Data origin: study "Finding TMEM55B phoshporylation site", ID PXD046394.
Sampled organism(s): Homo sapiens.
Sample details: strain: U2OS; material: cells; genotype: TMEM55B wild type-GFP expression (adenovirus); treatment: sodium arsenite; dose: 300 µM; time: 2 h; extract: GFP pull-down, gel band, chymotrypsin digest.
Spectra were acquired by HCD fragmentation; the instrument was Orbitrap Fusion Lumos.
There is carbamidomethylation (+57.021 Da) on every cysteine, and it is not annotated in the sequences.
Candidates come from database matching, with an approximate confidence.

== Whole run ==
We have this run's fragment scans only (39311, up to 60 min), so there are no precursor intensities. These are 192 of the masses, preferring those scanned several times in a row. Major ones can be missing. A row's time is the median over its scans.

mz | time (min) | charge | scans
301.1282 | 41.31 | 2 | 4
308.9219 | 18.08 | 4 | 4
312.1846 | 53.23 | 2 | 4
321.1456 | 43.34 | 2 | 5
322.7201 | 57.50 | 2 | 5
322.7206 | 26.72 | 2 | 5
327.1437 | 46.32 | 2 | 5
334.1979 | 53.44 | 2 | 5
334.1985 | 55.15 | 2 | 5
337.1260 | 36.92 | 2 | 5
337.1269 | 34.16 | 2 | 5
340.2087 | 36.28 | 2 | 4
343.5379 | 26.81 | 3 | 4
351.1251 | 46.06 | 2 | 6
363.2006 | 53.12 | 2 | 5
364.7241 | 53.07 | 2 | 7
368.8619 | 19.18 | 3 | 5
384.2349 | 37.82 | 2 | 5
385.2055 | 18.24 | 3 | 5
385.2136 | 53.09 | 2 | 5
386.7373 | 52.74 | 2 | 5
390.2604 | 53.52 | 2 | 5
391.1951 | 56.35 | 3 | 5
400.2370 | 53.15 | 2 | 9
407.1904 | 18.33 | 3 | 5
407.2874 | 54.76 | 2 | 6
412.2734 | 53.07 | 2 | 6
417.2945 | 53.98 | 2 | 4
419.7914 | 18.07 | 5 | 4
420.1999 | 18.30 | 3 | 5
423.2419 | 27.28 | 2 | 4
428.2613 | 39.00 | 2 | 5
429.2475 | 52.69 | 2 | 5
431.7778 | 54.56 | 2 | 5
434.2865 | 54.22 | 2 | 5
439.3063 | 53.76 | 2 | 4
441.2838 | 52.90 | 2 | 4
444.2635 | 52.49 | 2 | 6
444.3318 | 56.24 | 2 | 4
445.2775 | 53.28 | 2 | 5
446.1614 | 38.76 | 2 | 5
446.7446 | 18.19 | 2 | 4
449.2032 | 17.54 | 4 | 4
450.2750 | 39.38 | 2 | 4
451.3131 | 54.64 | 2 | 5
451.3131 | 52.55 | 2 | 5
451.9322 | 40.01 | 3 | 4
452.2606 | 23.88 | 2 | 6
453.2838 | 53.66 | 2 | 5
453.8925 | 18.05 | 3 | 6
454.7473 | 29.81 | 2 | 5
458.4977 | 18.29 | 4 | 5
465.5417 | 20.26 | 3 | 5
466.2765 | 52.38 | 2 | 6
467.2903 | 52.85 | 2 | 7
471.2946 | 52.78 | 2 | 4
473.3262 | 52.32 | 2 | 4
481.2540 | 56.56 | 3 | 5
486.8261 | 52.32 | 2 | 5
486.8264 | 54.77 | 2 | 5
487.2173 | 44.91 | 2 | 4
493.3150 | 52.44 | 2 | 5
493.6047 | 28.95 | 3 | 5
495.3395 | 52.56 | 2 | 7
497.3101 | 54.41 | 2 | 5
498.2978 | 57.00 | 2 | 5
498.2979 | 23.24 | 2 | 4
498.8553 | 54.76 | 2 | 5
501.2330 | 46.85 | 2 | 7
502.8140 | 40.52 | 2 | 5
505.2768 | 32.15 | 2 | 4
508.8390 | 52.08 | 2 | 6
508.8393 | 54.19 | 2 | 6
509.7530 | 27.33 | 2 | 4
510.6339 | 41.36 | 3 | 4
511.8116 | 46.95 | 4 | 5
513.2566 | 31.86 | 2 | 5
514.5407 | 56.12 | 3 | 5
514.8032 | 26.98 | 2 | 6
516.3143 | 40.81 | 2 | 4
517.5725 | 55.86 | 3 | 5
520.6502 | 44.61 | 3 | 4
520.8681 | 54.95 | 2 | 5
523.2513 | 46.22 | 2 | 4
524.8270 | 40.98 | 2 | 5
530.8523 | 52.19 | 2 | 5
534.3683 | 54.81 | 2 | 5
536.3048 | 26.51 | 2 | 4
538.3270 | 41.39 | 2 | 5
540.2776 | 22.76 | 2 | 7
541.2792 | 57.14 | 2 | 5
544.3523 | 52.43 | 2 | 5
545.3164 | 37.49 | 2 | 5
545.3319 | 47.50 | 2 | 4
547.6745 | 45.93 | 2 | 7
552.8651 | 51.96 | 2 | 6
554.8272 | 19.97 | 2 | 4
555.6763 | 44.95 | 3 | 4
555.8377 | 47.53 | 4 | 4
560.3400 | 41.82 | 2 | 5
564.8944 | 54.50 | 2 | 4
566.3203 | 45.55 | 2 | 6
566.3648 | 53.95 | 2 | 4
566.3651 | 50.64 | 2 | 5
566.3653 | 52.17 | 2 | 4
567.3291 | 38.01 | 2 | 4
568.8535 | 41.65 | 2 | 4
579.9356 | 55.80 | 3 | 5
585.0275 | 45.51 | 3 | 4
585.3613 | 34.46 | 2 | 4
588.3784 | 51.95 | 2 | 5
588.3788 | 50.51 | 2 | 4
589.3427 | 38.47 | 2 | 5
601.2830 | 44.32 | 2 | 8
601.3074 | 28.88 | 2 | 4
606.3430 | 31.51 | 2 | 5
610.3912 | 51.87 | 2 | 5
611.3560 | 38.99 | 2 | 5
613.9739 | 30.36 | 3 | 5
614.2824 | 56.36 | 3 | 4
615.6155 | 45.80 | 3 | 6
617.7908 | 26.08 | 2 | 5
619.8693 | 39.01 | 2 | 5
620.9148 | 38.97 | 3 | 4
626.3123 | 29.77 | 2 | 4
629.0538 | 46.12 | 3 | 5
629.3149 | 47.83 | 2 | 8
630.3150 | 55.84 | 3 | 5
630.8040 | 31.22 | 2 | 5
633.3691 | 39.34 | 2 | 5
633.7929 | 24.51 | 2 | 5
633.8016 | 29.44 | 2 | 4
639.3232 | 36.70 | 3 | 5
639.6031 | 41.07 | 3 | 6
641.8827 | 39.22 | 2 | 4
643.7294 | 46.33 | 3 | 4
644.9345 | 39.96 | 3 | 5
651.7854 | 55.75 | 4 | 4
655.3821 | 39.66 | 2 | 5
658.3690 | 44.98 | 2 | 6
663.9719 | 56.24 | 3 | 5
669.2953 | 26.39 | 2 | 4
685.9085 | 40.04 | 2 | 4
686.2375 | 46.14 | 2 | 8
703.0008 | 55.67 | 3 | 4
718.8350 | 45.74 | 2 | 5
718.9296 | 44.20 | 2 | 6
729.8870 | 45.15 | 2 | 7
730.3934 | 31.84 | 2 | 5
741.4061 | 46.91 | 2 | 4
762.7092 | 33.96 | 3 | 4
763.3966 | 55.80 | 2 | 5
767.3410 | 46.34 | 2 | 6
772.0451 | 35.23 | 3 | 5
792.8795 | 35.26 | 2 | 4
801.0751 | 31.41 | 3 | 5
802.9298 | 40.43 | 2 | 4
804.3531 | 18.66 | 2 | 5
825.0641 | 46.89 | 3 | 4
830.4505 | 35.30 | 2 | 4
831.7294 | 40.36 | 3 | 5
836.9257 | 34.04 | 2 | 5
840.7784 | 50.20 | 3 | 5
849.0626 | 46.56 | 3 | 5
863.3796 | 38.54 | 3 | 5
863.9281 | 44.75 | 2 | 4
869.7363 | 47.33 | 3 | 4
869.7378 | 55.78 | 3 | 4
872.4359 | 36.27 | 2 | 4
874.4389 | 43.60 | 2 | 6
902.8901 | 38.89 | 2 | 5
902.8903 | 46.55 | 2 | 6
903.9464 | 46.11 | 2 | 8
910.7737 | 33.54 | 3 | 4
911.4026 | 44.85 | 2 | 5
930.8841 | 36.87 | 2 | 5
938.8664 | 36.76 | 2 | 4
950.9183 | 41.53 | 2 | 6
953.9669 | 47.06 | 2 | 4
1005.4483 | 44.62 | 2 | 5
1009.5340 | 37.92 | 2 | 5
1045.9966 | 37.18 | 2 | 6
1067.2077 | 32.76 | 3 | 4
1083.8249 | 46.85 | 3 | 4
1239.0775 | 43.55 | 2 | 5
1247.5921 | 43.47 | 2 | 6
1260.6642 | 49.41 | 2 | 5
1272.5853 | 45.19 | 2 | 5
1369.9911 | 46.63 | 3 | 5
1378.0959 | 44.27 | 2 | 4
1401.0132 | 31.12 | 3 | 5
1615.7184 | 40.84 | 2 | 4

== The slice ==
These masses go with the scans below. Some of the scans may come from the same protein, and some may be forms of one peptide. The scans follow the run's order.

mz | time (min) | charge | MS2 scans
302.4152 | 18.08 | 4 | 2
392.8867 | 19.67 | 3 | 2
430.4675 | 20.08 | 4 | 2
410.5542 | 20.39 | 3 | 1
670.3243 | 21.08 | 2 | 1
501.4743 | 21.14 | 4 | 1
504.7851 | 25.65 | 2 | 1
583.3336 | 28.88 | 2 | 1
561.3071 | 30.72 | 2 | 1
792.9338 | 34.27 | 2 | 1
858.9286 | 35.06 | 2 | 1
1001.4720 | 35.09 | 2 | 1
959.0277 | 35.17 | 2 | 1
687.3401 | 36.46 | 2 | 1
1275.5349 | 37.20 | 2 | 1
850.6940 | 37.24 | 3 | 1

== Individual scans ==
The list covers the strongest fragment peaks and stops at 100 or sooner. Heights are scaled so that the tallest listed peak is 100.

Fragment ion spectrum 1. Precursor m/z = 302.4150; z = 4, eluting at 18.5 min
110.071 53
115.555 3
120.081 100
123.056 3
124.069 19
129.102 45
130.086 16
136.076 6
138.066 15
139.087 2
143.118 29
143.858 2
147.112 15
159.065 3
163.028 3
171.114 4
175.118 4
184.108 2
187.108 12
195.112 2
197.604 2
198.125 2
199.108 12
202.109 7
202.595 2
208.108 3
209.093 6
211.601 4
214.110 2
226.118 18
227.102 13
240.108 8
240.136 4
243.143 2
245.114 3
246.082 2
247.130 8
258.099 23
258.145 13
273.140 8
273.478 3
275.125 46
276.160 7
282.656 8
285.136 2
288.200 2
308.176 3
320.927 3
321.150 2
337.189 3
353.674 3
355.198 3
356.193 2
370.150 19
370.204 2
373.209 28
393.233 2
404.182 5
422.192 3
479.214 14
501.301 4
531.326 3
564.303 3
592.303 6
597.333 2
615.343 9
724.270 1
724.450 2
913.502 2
Match: HHFGINKPEK
Posterior probability: 99%
Lower-ranked matches: n/a
Source protein: Phosphatidylinositide phosphatase SAC2 (INPP5F, Q9Y2H2)
Ions assigned: 110.071 immonium H | 120.081 immonium F | 129.102 y1-H2O | 130.086 y1-NH3 | 138.066 b2^2+ | 143.118 internal GI-CO | 147.112 y1 | 171.114 internal GI | 187.108 y3^2+ | 199.108 internal PE-CO | 202.595 b3-H2O^2+ | 209.093 internal PE-H2O | 211.601 b3^2+ | 227.102 internal PE | 240.108 b4^2+ | 243.143 internal NK | 247.130 a2 | 258.145 y2-H2O | 275.125 b2 | 276.160 y2 | 285.136 internal HF | 308.176 y5^2+ | 353.674 b6^2+ | 355.198 y3-H2O | 373.209 y3 | 393.233 y7^2+ | 404.182 b3-H2O | 422.192 b3 | 479.214 b4 | 501.301 y4 | 564.303 a5 | 592.303 b5 | 597.333 y5-H2O | 615.343 y5

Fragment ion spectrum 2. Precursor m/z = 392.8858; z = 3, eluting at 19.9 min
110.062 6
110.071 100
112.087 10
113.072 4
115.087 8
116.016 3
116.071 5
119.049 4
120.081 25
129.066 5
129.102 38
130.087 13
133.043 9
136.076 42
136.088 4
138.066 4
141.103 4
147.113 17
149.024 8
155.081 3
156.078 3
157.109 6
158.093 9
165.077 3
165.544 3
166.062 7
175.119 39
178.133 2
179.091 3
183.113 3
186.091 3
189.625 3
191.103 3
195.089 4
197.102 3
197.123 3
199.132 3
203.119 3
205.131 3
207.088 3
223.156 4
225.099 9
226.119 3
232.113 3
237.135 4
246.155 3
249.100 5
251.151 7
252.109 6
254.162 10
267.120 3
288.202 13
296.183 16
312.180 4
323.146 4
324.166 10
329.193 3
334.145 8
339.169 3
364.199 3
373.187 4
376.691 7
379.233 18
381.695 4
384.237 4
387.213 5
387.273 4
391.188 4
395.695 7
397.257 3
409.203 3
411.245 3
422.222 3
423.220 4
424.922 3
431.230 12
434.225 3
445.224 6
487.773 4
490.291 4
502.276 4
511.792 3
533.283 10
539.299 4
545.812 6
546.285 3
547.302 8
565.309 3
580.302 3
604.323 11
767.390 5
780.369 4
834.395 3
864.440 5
Match: RRPYGCVLR
Posterior probability: 99%
Lower-ranked matches: n/a
Source protein: CD70 antigen (CD70, P32970)
Ions assigned: 112.087 immonium R-NH3 | 133.043 immonium C(cam) | 136.076 immonium Y | 157.109 b2^2+ | 158.093 y1-NH3 | 175.119 y1 | 197.123 b3-NH3^2+ | 288.202 y2 | 296.183 b2-NH3 | 387.213 precursor-NH3^3+ | 387.273 y3 | 395.695 b6^2+ | 445.224 b7^2+ | 547.302 y4 | 604.323 y5 | 767.390 y6 | 864.440 y7

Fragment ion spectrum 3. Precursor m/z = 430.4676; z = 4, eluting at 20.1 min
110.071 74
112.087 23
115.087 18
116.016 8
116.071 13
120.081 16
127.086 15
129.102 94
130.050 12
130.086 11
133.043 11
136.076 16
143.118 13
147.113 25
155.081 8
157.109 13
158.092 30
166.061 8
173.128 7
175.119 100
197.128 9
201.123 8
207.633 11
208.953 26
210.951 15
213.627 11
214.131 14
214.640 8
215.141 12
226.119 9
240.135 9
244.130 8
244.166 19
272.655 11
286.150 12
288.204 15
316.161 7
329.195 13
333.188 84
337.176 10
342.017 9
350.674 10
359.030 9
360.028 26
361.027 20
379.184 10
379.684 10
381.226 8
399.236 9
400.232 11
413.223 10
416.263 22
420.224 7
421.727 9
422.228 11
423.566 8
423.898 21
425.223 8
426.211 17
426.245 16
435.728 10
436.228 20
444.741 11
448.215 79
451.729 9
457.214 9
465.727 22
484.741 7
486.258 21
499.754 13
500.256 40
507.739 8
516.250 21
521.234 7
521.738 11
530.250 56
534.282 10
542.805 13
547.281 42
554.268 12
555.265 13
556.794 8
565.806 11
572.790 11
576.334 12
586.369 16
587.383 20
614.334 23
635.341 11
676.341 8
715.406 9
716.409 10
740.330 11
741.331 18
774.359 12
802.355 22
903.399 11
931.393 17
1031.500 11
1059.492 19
Match: KETARPSCEIVDGTR
Posterior probability: 90%
Lower-ranked matches: n/a
Source protein: Golgi-specific brefeldin A-resistance guanine nucleotide exchange factor 1 (GBF1, Q92538)
Ions assigned: 112.087 immonium R-NH3 | 133.043 immonium C(cam) | 157.109 y1-H2O | 158.092 y1-NH3 | 175.119 y1 | 240.135 b2-H2O | 316.161 y3-NH3 | 329.195 internal TAR | 333.188 y3 | 426.211 precursor-NH3^4+ | 426.245 internal TARP | 448.215 y4 | 457.214 b8-NH3^2+ | 465.727 b8^2+ | 521.738 b9-NH3^2+ | 530.250 b9^2+ | 547.281 y5 | 1031.500 a9 | 1059.492 b9

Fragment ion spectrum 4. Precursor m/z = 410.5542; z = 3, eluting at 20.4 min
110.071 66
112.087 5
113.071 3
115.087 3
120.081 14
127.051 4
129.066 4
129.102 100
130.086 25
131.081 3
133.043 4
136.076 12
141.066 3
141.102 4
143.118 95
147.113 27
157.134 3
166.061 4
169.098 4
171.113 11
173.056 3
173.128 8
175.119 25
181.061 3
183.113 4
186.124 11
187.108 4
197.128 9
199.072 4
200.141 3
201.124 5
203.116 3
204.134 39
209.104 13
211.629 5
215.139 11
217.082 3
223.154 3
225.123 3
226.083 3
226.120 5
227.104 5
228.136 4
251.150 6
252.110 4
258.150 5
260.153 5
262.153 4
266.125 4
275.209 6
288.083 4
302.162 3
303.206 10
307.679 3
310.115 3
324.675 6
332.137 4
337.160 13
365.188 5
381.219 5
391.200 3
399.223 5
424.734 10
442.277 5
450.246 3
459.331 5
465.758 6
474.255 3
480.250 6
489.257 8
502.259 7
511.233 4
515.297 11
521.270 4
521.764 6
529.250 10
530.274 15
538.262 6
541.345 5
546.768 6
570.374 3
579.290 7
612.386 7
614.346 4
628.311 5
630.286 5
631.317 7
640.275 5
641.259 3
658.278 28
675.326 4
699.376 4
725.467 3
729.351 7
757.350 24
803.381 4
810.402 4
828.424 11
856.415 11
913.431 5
Match: GLENREEVVGK
Posterior probability: 99%
Lower-ranked matches: n/a
Source protein: Inactive tyrosine-protein kinase PEAK1 (PEAK1, Q9H792)
Ions assigned: 112.087 immonium R-NH3 | 129.102 y1-H2O | 130.086 y1-NH3 | 143.118 a2 | 147.113 y1 | 171.113 b2 | 186.124 y2-H2O | 187.108 y2-NH3 | 204.134 y2 | 303.206 y3 | 465.758 y8^2+ | 521.270 y9-H2O^2+ | 521.764 y9-NH3^2+ | 530.274 y9^2+

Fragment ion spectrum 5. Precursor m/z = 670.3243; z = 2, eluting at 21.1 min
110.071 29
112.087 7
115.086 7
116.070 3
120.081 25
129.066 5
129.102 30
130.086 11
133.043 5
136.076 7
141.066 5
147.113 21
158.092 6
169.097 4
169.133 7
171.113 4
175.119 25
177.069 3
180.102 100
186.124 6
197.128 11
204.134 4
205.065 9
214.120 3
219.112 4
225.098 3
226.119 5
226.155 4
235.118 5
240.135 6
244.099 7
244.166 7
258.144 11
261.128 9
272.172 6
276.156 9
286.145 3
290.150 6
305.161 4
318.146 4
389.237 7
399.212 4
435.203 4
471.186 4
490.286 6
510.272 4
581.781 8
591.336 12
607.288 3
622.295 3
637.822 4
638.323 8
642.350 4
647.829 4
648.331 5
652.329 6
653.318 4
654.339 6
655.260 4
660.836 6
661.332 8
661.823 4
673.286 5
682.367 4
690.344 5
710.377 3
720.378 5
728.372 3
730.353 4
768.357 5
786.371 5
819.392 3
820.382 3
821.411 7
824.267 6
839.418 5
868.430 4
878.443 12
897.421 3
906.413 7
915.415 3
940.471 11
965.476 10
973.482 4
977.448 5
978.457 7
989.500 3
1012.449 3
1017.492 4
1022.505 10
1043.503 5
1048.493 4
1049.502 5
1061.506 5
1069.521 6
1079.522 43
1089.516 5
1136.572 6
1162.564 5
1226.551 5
Match: IM[Oxidation]GGSGTETTLEK
Posterior probability: 99%
Lower-ranked matches: n/a
Source protein: Leucine zipper protein 1 (LUZP1, Q86V48)
Ions assigned: 129.102 y1-H2O | 130.086 y1-NH3 | 147.113 y1 | 197.128 b2-CH4SO | 258.144 y2-H2O | 261.128 b2 | 276.156 y2 | 290.150 a3 | 318.146 b3 | 389.237 y3 | 490.286 y4 | 591.336 y5 | 638.323 precursor-CH4SO^2+ | 661.332 precursor-H2O^2+ | 661.823 precursor-NH3^2+ | 720.378 y6 | 821.411 y7 | 878.443 y8 | 965.476 y9 | 1022.505 y10 | 1061.506 y11-H2O | 1079.522 y11 | 1162.564 y12-CH4SO | 1226.551 y12

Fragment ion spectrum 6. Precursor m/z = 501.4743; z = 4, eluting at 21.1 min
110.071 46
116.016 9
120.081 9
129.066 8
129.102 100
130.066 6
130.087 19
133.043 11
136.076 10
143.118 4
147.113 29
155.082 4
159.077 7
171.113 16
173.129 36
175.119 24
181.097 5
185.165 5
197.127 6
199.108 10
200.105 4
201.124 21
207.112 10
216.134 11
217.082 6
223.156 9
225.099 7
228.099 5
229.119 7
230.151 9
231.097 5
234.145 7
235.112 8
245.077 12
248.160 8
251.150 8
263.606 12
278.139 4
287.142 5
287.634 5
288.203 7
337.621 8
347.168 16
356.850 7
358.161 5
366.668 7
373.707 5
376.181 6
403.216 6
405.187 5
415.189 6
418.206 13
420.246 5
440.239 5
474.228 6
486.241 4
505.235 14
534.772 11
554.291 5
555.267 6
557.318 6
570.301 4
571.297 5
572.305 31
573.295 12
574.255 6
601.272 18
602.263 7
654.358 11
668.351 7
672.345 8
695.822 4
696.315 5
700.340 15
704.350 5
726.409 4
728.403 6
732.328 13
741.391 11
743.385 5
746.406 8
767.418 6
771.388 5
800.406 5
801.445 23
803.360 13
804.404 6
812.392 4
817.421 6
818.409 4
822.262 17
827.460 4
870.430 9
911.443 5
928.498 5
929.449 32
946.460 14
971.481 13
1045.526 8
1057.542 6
Match: HSYCCGGLPTESPHSSVK
Posterior probability: 98%
Lower-ranked matches: n/a
Source protein: Adhesion G protein-coupled receptor L2 (ADGRL2, O95490)
Ions assigned: 110.071 immonium H | 129.102 y1-H2O | 130.087 y1-NH3 | 133.043 immonium C(cam) | 136.076 immonium Y | 147.113 y1 | 225.099 b2 | 356.850 y10^3+ | 403.216 y4-NH3 | 420.246 y4 | 486.241 y9^2+ | 534.772 y10^2+ | 654.358 y6 | 741.391 y7 | 822.262 b7 | 870.430 y8 | 971.481 y9

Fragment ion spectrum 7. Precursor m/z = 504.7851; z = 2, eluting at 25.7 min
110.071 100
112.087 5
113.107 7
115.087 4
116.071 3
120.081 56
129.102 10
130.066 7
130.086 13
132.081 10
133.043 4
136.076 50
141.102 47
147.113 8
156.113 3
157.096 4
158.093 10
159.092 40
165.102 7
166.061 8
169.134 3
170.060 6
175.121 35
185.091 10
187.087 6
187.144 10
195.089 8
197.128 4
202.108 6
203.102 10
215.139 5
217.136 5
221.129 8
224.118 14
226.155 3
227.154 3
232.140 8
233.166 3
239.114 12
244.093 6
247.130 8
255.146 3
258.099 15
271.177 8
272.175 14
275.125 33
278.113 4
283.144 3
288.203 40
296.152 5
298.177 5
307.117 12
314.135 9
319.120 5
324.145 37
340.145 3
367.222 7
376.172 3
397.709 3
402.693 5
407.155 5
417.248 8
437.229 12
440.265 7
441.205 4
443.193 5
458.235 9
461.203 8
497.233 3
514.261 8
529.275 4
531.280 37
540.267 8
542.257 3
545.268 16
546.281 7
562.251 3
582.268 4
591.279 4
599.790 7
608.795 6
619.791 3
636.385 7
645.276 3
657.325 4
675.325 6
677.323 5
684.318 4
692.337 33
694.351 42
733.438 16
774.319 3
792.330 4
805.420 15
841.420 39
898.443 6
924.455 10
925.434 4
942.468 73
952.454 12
Match: FQPPVPAPR
Posterior probability: 90%
Lower-ranked matches: n/a
Source protein: Pleckstrin homology-like domain family B member 1 (PHLDB1, Q86UU1)
Ions assigned: 112.087 immonium R-NH3 | 120.081 immonium F | 158.093 y1-NH3 | 175.121 y1 | 255.146 y2-NH3 | 272.175 y2 | 367.222 y7^2+ | 440.265 y4 | 636.385 y6 | 733.438 y7
Looks chimeric with: TTIFSPEGR [z=2] - 203.102 b2 | 232.140 y2 | 458.235 y4 | 545.268 y5 | 692.337 y6 | 805.420 y7

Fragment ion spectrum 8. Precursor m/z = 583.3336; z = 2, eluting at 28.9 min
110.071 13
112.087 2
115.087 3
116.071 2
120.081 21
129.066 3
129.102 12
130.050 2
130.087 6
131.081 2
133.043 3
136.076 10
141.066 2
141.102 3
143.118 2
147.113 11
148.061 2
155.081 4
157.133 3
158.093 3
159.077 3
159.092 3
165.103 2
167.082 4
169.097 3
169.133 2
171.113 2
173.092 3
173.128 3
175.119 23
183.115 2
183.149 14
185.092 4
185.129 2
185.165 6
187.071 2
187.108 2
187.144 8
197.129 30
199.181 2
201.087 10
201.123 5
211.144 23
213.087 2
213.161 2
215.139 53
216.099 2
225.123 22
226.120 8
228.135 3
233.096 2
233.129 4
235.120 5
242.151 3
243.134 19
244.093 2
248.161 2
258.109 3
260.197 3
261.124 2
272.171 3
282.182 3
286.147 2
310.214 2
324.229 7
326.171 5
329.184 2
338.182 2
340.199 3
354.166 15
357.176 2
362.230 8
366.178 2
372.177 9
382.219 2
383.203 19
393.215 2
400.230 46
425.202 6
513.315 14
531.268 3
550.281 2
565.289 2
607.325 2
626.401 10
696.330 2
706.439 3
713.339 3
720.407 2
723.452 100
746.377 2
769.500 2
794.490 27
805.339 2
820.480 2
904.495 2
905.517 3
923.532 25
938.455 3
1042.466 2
Match: ELEAPLIPQR
Posterior probability: 99%
Lower-ranked matches: n/a
Source protein: Adhesion G protein-coupled receptor L2 (ADGRL2, O95490)
Ions assigned: 112.087 immonium R-NH3 | 141.102 internal AP-CO | 158.093 y1-NH3 | 169.097 internal AP | 173.092 internal EA-CO | 175.119 y1 | 183.149 internal PL-CO | 201.087 internal EA | 211.144 internal PL | 215.139 a2 | 225.123 b2-H2O | 226.120 internal PQ | 243.134 b2 | 282.182 internal APL | 324.229 internal PLI | 354.166 b3-H2O | 362.230 y6^2+ | 372.177 b3 | 382.219 y3-H2O | 383.203 y3-NH3 | 400.230 y3 | 425.202 b4-H2O | 513.315 y4 | 626.401 y5 | 723.452 y6 | 794.490 y7 | 905.517 y8-H2O | 923.532 y8

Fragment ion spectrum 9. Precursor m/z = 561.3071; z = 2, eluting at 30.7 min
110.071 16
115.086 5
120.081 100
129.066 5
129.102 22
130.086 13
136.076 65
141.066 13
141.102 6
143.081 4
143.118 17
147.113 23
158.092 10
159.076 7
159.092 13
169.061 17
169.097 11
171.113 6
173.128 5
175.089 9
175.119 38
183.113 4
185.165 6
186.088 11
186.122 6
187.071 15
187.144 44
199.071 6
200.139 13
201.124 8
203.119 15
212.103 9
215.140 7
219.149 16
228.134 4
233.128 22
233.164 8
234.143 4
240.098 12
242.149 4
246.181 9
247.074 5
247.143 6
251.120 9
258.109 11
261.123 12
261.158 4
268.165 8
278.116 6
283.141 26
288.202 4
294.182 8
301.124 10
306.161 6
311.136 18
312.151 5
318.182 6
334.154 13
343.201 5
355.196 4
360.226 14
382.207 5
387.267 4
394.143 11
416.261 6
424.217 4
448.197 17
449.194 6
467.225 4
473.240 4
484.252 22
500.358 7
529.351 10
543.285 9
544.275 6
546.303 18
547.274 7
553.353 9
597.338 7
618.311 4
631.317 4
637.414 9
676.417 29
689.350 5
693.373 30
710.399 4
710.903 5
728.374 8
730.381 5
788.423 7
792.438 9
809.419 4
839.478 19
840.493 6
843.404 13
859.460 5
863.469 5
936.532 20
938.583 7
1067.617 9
Match: ANPYFILQR
Posterior probability: 99%
Lower-ranked matches: n/a
Source protein: TBC1 domain family member 9 (TBC1D9, Q6ZT07)
Ions assigned: 120.081 immonium F | 136.076 immonium Y | 158.092 a2 | 169.061 b2-NH3 | 175.119 y1 | 186.088 b2 | 283.141 b3 | 416.261 y3 | 529.351 y4 | 676.417 y5 | 839.478 y6 | 936.532 y7
Looks chimeric with: EGAAVFWNVK [z=2] - 147.113 y1 | 187.071 b2 | 246.181 y2 | 258.109 b3 | 360.226 y3 | 546.303 y4 | 693.373 y5 | 792.438 y6

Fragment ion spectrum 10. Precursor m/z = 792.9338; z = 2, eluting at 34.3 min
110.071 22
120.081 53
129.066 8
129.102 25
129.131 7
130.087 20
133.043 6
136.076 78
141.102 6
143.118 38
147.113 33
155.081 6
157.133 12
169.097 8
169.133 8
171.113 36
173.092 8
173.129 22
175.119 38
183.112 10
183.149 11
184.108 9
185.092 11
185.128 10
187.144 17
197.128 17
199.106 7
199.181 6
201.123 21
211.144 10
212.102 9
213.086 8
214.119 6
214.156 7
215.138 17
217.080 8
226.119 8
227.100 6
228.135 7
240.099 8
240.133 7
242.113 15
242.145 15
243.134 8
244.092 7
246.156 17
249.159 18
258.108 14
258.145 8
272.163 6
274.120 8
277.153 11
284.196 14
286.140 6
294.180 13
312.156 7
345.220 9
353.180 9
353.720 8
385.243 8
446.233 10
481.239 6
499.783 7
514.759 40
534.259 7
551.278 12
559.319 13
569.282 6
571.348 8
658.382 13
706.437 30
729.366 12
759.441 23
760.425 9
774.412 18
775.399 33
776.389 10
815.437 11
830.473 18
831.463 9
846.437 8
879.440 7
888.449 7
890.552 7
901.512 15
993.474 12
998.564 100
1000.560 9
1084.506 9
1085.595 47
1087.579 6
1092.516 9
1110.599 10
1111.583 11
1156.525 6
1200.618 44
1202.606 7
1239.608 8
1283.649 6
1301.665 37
Match: GLLTDSPAATVLAEAR
Posterior probability: 99%
Lower-ranked matches: n/a
Source protein: Pleckstrin homology-like domain family B member 1 (PHLDB1, Q86UU1)
Ions assigned: 143.118 a2 | 171.113 b2 | 175.119 y1 | 240.133 internal PAA | 246.156 y2 | 284.196 b3 | 385.243 b4 | 446.233 y4 | 499.783 y10^2+ | 559.319 y5 | 658.382 y6 | 759.441 y7 | 830.473 y8 | 901.512 y9 | 998.564 y10 | 1085.595 y11 | 1200.618 y12 | 1283.649 y13-H2O | 1301.665 y13

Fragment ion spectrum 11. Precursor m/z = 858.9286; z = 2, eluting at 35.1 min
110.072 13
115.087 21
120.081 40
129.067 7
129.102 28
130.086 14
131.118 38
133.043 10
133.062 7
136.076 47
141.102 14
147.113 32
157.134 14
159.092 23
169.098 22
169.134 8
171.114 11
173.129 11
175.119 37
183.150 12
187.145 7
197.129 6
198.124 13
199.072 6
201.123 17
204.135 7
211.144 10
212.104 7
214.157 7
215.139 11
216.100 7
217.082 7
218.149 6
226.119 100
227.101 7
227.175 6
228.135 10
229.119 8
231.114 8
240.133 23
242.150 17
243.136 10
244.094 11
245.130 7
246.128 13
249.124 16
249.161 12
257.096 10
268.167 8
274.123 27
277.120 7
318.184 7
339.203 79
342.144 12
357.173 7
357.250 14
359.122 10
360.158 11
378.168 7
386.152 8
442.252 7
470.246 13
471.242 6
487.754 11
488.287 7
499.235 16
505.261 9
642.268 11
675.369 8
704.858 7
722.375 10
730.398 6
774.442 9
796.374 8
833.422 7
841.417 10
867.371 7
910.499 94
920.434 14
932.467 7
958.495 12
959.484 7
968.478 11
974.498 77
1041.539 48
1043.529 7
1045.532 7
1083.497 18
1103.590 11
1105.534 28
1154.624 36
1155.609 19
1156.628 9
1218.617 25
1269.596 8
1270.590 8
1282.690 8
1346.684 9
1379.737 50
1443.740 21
Match: LCPQLMPM[Oxidation]LEEALR
Posterior probability: 99%
Lower-ranked matches: n/a
Source protein: Importin-4 (IPO4, Q8TEX9)
Ions assigned: 133.043 immonium C(cam) | 175.119 y1 | 246.128 a2 | 274.123 b2 | 471.242 a4 | 487.754 y8^2+ | 488.287 y4 | 499.235 b4 | 722.375 y12^2+ | 910.499 y8-CH4SO | 974.498 y8 | 1041.539 y9-CH4SO | 1083.497 b9-NH3 | 1105.534 y9 | 1154.624 y10-CH4SO | 1218.617 y10 | 1282.690 y11-CH4SO | 1346.684 y11 | 1379.737 y12-CH4SO | 1443.740 y12

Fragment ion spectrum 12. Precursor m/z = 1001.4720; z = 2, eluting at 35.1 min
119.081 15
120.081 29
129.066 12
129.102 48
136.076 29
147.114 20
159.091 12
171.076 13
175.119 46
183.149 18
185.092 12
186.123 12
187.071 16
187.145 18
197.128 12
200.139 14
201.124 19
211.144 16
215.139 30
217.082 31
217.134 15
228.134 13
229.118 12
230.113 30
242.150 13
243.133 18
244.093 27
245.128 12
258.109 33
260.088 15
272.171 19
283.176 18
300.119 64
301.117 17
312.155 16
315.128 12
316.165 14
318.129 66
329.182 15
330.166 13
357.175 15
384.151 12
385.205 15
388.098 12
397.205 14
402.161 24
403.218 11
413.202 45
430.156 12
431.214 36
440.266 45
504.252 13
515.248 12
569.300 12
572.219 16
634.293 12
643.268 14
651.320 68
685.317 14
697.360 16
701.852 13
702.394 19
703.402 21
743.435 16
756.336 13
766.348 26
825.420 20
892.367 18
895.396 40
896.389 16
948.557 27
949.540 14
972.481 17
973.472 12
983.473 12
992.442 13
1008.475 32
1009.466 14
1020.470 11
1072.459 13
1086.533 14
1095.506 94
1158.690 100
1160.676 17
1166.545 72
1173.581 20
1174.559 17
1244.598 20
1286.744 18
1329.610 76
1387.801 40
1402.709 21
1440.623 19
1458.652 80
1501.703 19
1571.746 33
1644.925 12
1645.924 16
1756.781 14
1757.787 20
Match: TDTLIEYASLEDFQNSR
Posterior probability: 99%
Lower-ranked matches: n/a
Source protein: Adhesion G protein-coupled receptor L2 (ADGRL2, O95490)
Ions assigned: 120.081 immonium F | 136.076 immonium Y | 175.119 y1 | 217.082 b2 | 300.119 b3-H2O | 312.155 internal DTL-H2O | 318.129 b3 | 330.166 internal DTL | 403.218 a4 | 413.202 b4-H2O | 431.214 b4 | 504.252 y4 | 634.293 y5-NH3 | 651.320 y5 | 766.348 y6 | 895.396 y7 | 1008.475 y8 | 1095.506 y9 | 1166.545 y10 | 1329.610 y11 | 1458.652 y12 | 1571.746 y13
Looks chimeric with: GEAVGSITQPLPSSYLIIR [z=2] - 187.071 b2 | 258.109 b3 | 357.175 b4 | 948.557 y8 | 1158.690 y10 | 1286.744 y11 | 1387.801 y12 | 1644.925 y15

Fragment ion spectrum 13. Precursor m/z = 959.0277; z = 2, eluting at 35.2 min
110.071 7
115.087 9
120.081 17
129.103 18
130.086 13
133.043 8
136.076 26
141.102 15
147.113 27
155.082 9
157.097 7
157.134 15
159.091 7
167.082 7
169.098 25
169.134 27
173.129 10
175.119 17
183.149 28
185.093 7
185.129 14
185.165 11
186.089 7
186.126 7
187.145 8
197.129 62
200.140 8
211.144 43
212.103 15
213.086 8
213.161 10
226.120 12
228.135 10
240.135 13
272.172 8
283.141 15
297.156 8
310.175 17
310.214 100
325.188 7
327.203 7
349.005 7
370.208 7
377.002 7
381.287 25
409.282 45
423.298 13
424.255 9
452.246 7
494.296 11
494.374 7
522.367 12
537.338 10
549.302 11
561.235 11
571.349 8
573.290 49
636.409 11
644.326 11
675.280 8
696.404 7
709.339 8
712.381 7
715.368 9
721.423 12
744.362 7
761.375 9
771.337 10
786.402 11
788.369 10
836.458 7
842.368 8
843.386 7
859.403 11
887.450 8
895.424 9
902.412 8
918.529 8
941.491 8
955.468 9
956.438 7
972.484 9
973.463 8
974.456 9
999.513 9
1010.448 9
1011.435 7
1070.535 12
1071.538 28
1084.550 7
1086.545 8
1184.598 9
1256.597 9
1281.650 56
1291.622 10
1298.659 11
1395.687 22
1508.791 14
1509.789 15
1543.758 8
Match: VPIVINPNAYDNLAIYK
Posterior probability: 99%
Lower-ranked matches: n/a
Source protein: Inactive tyrosine-protein kinase PEAK1 (PEAK1, Q9H792)
Ions assigned: 129.103 y1-H2O | 130.086 y1-NH3 | 136.076 immonium Y | 147.113 y1 | 169.134 a2 | 197.129 b2 | 283.141 internal PNA | 310.175 y2 | 310.214 b3 | 325.188 internal INP | 327.203 internal VIN | 381.287 a4 | 409.282 b4 | 423.298 internal PIVI | 424.255 internal VINP | 494.296 y4 | 494.374 a5 | 522.367 b5 | 537.338 internal PIVIN | 561.235 internal PNAYD | 636.409 b6 | 721.423 y6 | 836.458 y7 | 918.529 b9 | 999.513 y8 | 1070.535 y9 | 1184.598 y10 | 1281.650 y11 | 1395.687 y12 | 1508.791 y13 | 1509.789 y13 isotope

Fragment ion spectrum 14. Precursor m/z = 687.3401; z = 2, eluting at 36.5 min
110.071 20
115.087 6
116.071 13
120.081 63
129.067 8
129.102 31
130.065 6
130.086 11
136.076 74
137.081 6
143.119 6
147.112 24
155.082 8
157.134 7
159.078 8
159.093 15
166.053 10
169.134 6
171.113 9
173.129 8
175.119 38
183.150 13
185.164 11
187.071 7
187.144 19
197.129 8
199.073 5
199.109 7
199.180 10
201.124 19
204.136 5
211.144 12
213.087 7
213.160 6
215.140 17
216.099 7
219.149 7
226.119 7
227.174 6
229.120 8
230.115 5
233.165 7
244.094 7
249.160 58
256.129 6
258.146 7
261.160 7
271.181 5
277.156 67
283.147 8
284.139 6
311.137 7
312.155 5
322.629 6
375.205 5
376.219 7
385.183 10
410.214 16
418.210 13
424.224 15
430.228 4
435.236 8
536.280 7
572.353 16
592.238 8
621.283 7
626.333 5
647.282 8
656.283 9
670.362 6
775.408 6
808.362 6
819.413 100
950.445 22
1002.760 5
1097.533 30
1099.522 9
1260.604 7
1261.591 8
Match: IYFMPWTPYR
Posterior probability: 99%
Lower-ranked matches: n/a
Source protein: Adhesion G protein-coupled receptor L2 (ADGRL2, O95490)
Ions assigned: 120.081 immonium F | 136.076 immonium Y | 137.081 immonium Y isotope | 159.093 immonium W | 171.113 internal TP-CO | 175.119 y1 | 199.109 internal TP | 249.160 a2 | 277.156 b2 | 284.139 internal PW | 410.214 y6^2+ | 418.210 y3-NH3 | 424.224 b3 | 435.236 y3 | 536.280 y4 | 819.413 y6 | 950.445 y7 | 1097.533 y8 | 1260.604 y9

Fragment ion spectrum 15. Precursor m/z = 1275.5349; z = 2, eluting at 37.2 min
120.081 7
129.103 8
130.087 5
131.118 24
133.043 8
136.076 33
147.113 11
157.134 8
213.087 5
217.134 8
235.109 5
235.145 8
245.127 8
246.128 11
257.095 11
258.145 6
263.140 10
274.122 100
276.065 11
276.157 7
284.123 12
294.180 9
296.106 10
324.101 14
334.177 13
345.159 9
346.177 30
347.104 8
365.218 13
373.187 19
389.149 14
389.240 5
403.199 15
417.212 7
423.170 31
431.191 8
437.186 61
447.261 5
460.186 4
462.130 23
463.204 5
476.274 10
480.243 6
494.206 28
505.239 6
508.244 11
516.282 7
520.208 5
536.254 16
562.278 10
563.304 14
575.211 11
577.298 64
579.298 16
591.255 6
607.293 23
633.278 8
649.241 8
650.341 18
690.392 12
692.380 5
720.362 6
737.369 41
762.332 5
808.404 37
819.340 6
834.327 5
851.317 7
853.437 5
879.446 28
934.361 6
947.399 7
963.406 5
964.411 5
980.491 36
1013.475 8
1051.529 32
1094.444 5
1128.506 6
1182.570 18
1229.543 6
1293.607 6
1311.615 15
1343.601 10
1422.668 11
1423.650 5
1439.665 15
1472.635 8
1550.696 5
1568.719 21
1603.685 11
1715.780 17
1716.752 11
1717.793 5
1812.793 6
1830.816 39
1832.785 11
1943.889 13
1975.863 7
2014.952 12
Match: ICDADPFQMENTDCYLPDAFK
Posterior probability: 99%
Lower-ranked matches: n/a
Source protein: Adhesion G protein-coupled receptor L2 (ADGRL2, O95490)
Ions assigned: 120.081 immonium F | 129.103 y1-H2O | 130.087 y1-NH3 | 133.043 immonium C(cam) | 136.076 immonium Y | 147.113 y1 | 246.128 a2 | 274.122 b2 | 284.123 internal ADP | 294.180 y2 | 347.104 internal CDA | 365.218 y3 | 373.187 internal PFQ | 389.149 b3 | 431.191 internal ADPF | 460.186 b4 | 462.130 internal CDAD | 480.243 y4 | 575.211 b5 | 577.298 y5 | 690.392 y6 | 819.340 b7 | 853.437 y7 | 947.399 b8 | 1013.475 y8 | 1128.506 y9 | 1229.543 y10 | 1343.601 y11 | 1472.635 y12 | 1603.685 y13 | 1975.863 y16
Looks chimeric with: LCYVALDFEQEMATAASSSSLEK [z=2] - 276.157 y2 | 389.240 y3 | 437.186 b3 | 476.274 y4 | 536.254 b4 | 563.304 y5 | 607.293 b5 | 737.369 y7 | 808.404 y8 | 879.446 y9 | 980.491 y10 | 1051.529 y11 | 1182.570 y12 | 1311.615 y13 | 1439.665 y14 | 1568.719 y15 | 1715.780 y16 | 1830.816 y17 | 1943.889 y18

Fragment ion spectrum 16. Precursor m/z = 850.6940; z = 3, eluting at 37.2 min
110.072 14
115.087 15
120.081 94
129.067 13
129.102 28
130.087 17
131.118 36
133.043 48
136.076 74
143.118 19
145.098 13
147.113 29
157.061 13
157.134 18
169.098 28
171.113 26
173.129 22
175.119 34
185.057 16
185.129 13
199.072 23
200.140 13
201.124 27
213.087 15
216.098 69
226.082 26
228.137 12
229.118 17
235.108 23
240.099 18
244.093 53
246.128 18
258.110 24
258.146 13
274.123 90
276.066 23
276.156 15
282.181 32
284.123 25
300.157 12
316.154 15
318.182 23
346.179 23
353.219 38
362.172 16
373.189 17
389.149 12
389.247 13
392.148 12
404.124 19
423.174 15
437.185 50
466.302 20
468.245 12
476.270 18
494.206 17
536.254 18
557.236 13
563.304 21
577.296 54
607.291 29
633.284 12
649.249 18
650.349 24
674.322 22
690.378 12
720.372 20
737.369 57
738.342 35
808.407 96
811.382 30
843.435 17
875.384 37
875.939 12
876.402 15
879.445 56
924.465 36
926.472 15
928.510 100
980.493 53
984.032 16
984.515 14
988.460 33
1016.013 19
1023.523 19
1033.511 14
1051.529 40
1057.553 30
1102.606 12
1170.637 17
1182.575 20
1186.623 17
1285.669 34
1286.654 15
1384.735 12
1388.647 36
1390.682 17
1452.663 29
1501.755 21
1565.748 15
The same neutral mass as scan 15, in a different charge state and at about the same time. The peaks in common include scan 15's b2, b3, y1, y5 and y6.
Match: ICDADPFQMENTDCYLPDAFK
Posterior probability: 90%
Lower-ranked matches: n/a
Source protein: Adhesion G protein-coupled receptor L2 (ADGRL2, O95490)
Ions assigned: 120.081 immonium F | 129.102 y1-H2O | 130.087 y1-NH3 | 133.043 immonium C(cam) | 136.076 immonium Y | 147.113 y1 | 246.128 a2 | 274.123 b2 | 389.149 b3 | 577.296 y5 | 690.378 y6
Looks chimeric with: LCYVALDFEQEMATAASSSSLEK [z=3] - 276.156 y2 | 437.185 b3 | 476.270 y4 | 536.254 b4 | 563.304 y5 | 607.291 b5 | 720.372 b6 | 737.369 y7 | 808.407 y8 | 879.445 y9 | 980.493 y10 | 1051.529 y11 | 1182.575 y12

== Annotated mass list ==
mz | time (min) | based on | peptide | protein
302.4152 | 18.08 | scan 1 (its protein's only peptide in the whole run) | HHFGINKPEK | INPP5F (rests on one peptide)
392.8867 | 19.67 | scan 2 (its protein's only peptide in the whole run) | RRPYGCVLR | CD70 (rests on one peptide)
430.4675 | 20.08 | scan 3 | KETARPSCEIVDGTR | GBF1
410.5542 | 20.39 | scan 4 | GLENREEVVGK | PEAK1
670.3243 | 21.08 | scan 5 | IM[Oxidation]GGSGTETTLEK | LUZP1
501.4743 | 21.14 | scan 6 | HSYCCGGLPTESPHSSVK | ADGRL2
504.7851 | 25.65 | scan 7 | FQPPVPAPR | PHLDB1
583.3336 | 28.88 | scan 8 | ELEAPLIPQR | ADGRL2
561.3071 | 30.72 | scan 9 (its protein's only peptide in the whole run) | ANPYFILQR | TBC1D9 (rests on one peptide)
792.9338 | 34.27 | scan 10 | GLLTDSPAATVLAEAR | PHLDB1
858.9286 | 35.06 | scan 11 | LCPQLMPM[Oxidation]LEEALR | IPO4
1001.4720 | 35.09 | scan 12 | TDTLIEYASLEDFQNSR | ADGRL2
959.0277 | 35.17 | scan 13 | VPIVINPNAYDNLAIYK | PEAK1
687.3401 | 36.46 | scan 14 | IYFMPWTPYR | ADGRL2
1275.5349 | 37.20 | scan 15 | ICDADPFQMENTDCYLPDAFK | ADGRL2
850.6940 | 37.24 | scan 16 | ICDADPFQMENTDCYLPDAFK | ADGRL2

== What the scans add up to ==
- Scans 4 and 13: 2 peptides of Inactive tyrosine-protein kinase PEAK1 (PEAK1, Q9H792). These scans cover residues 626-642 and 1279-1289 of its 1746 residues.
- Scans 6, 8, 12, 14, 15 and 16: 5 peptides of Adhesion G protein-coupled receptor L2 (ADGRL2, O95490). These scans cover residues 71-91, 170-196, 1101-1118 and 1322-1331 of its 1459 residues.
- Scans 7 and 10: 2 peptides of Pleckstrin homology-like domain family B member 1 (PHLDB1, Q86UU1). These scans cover residues 329-344 and 384-392 of its 1377 residues.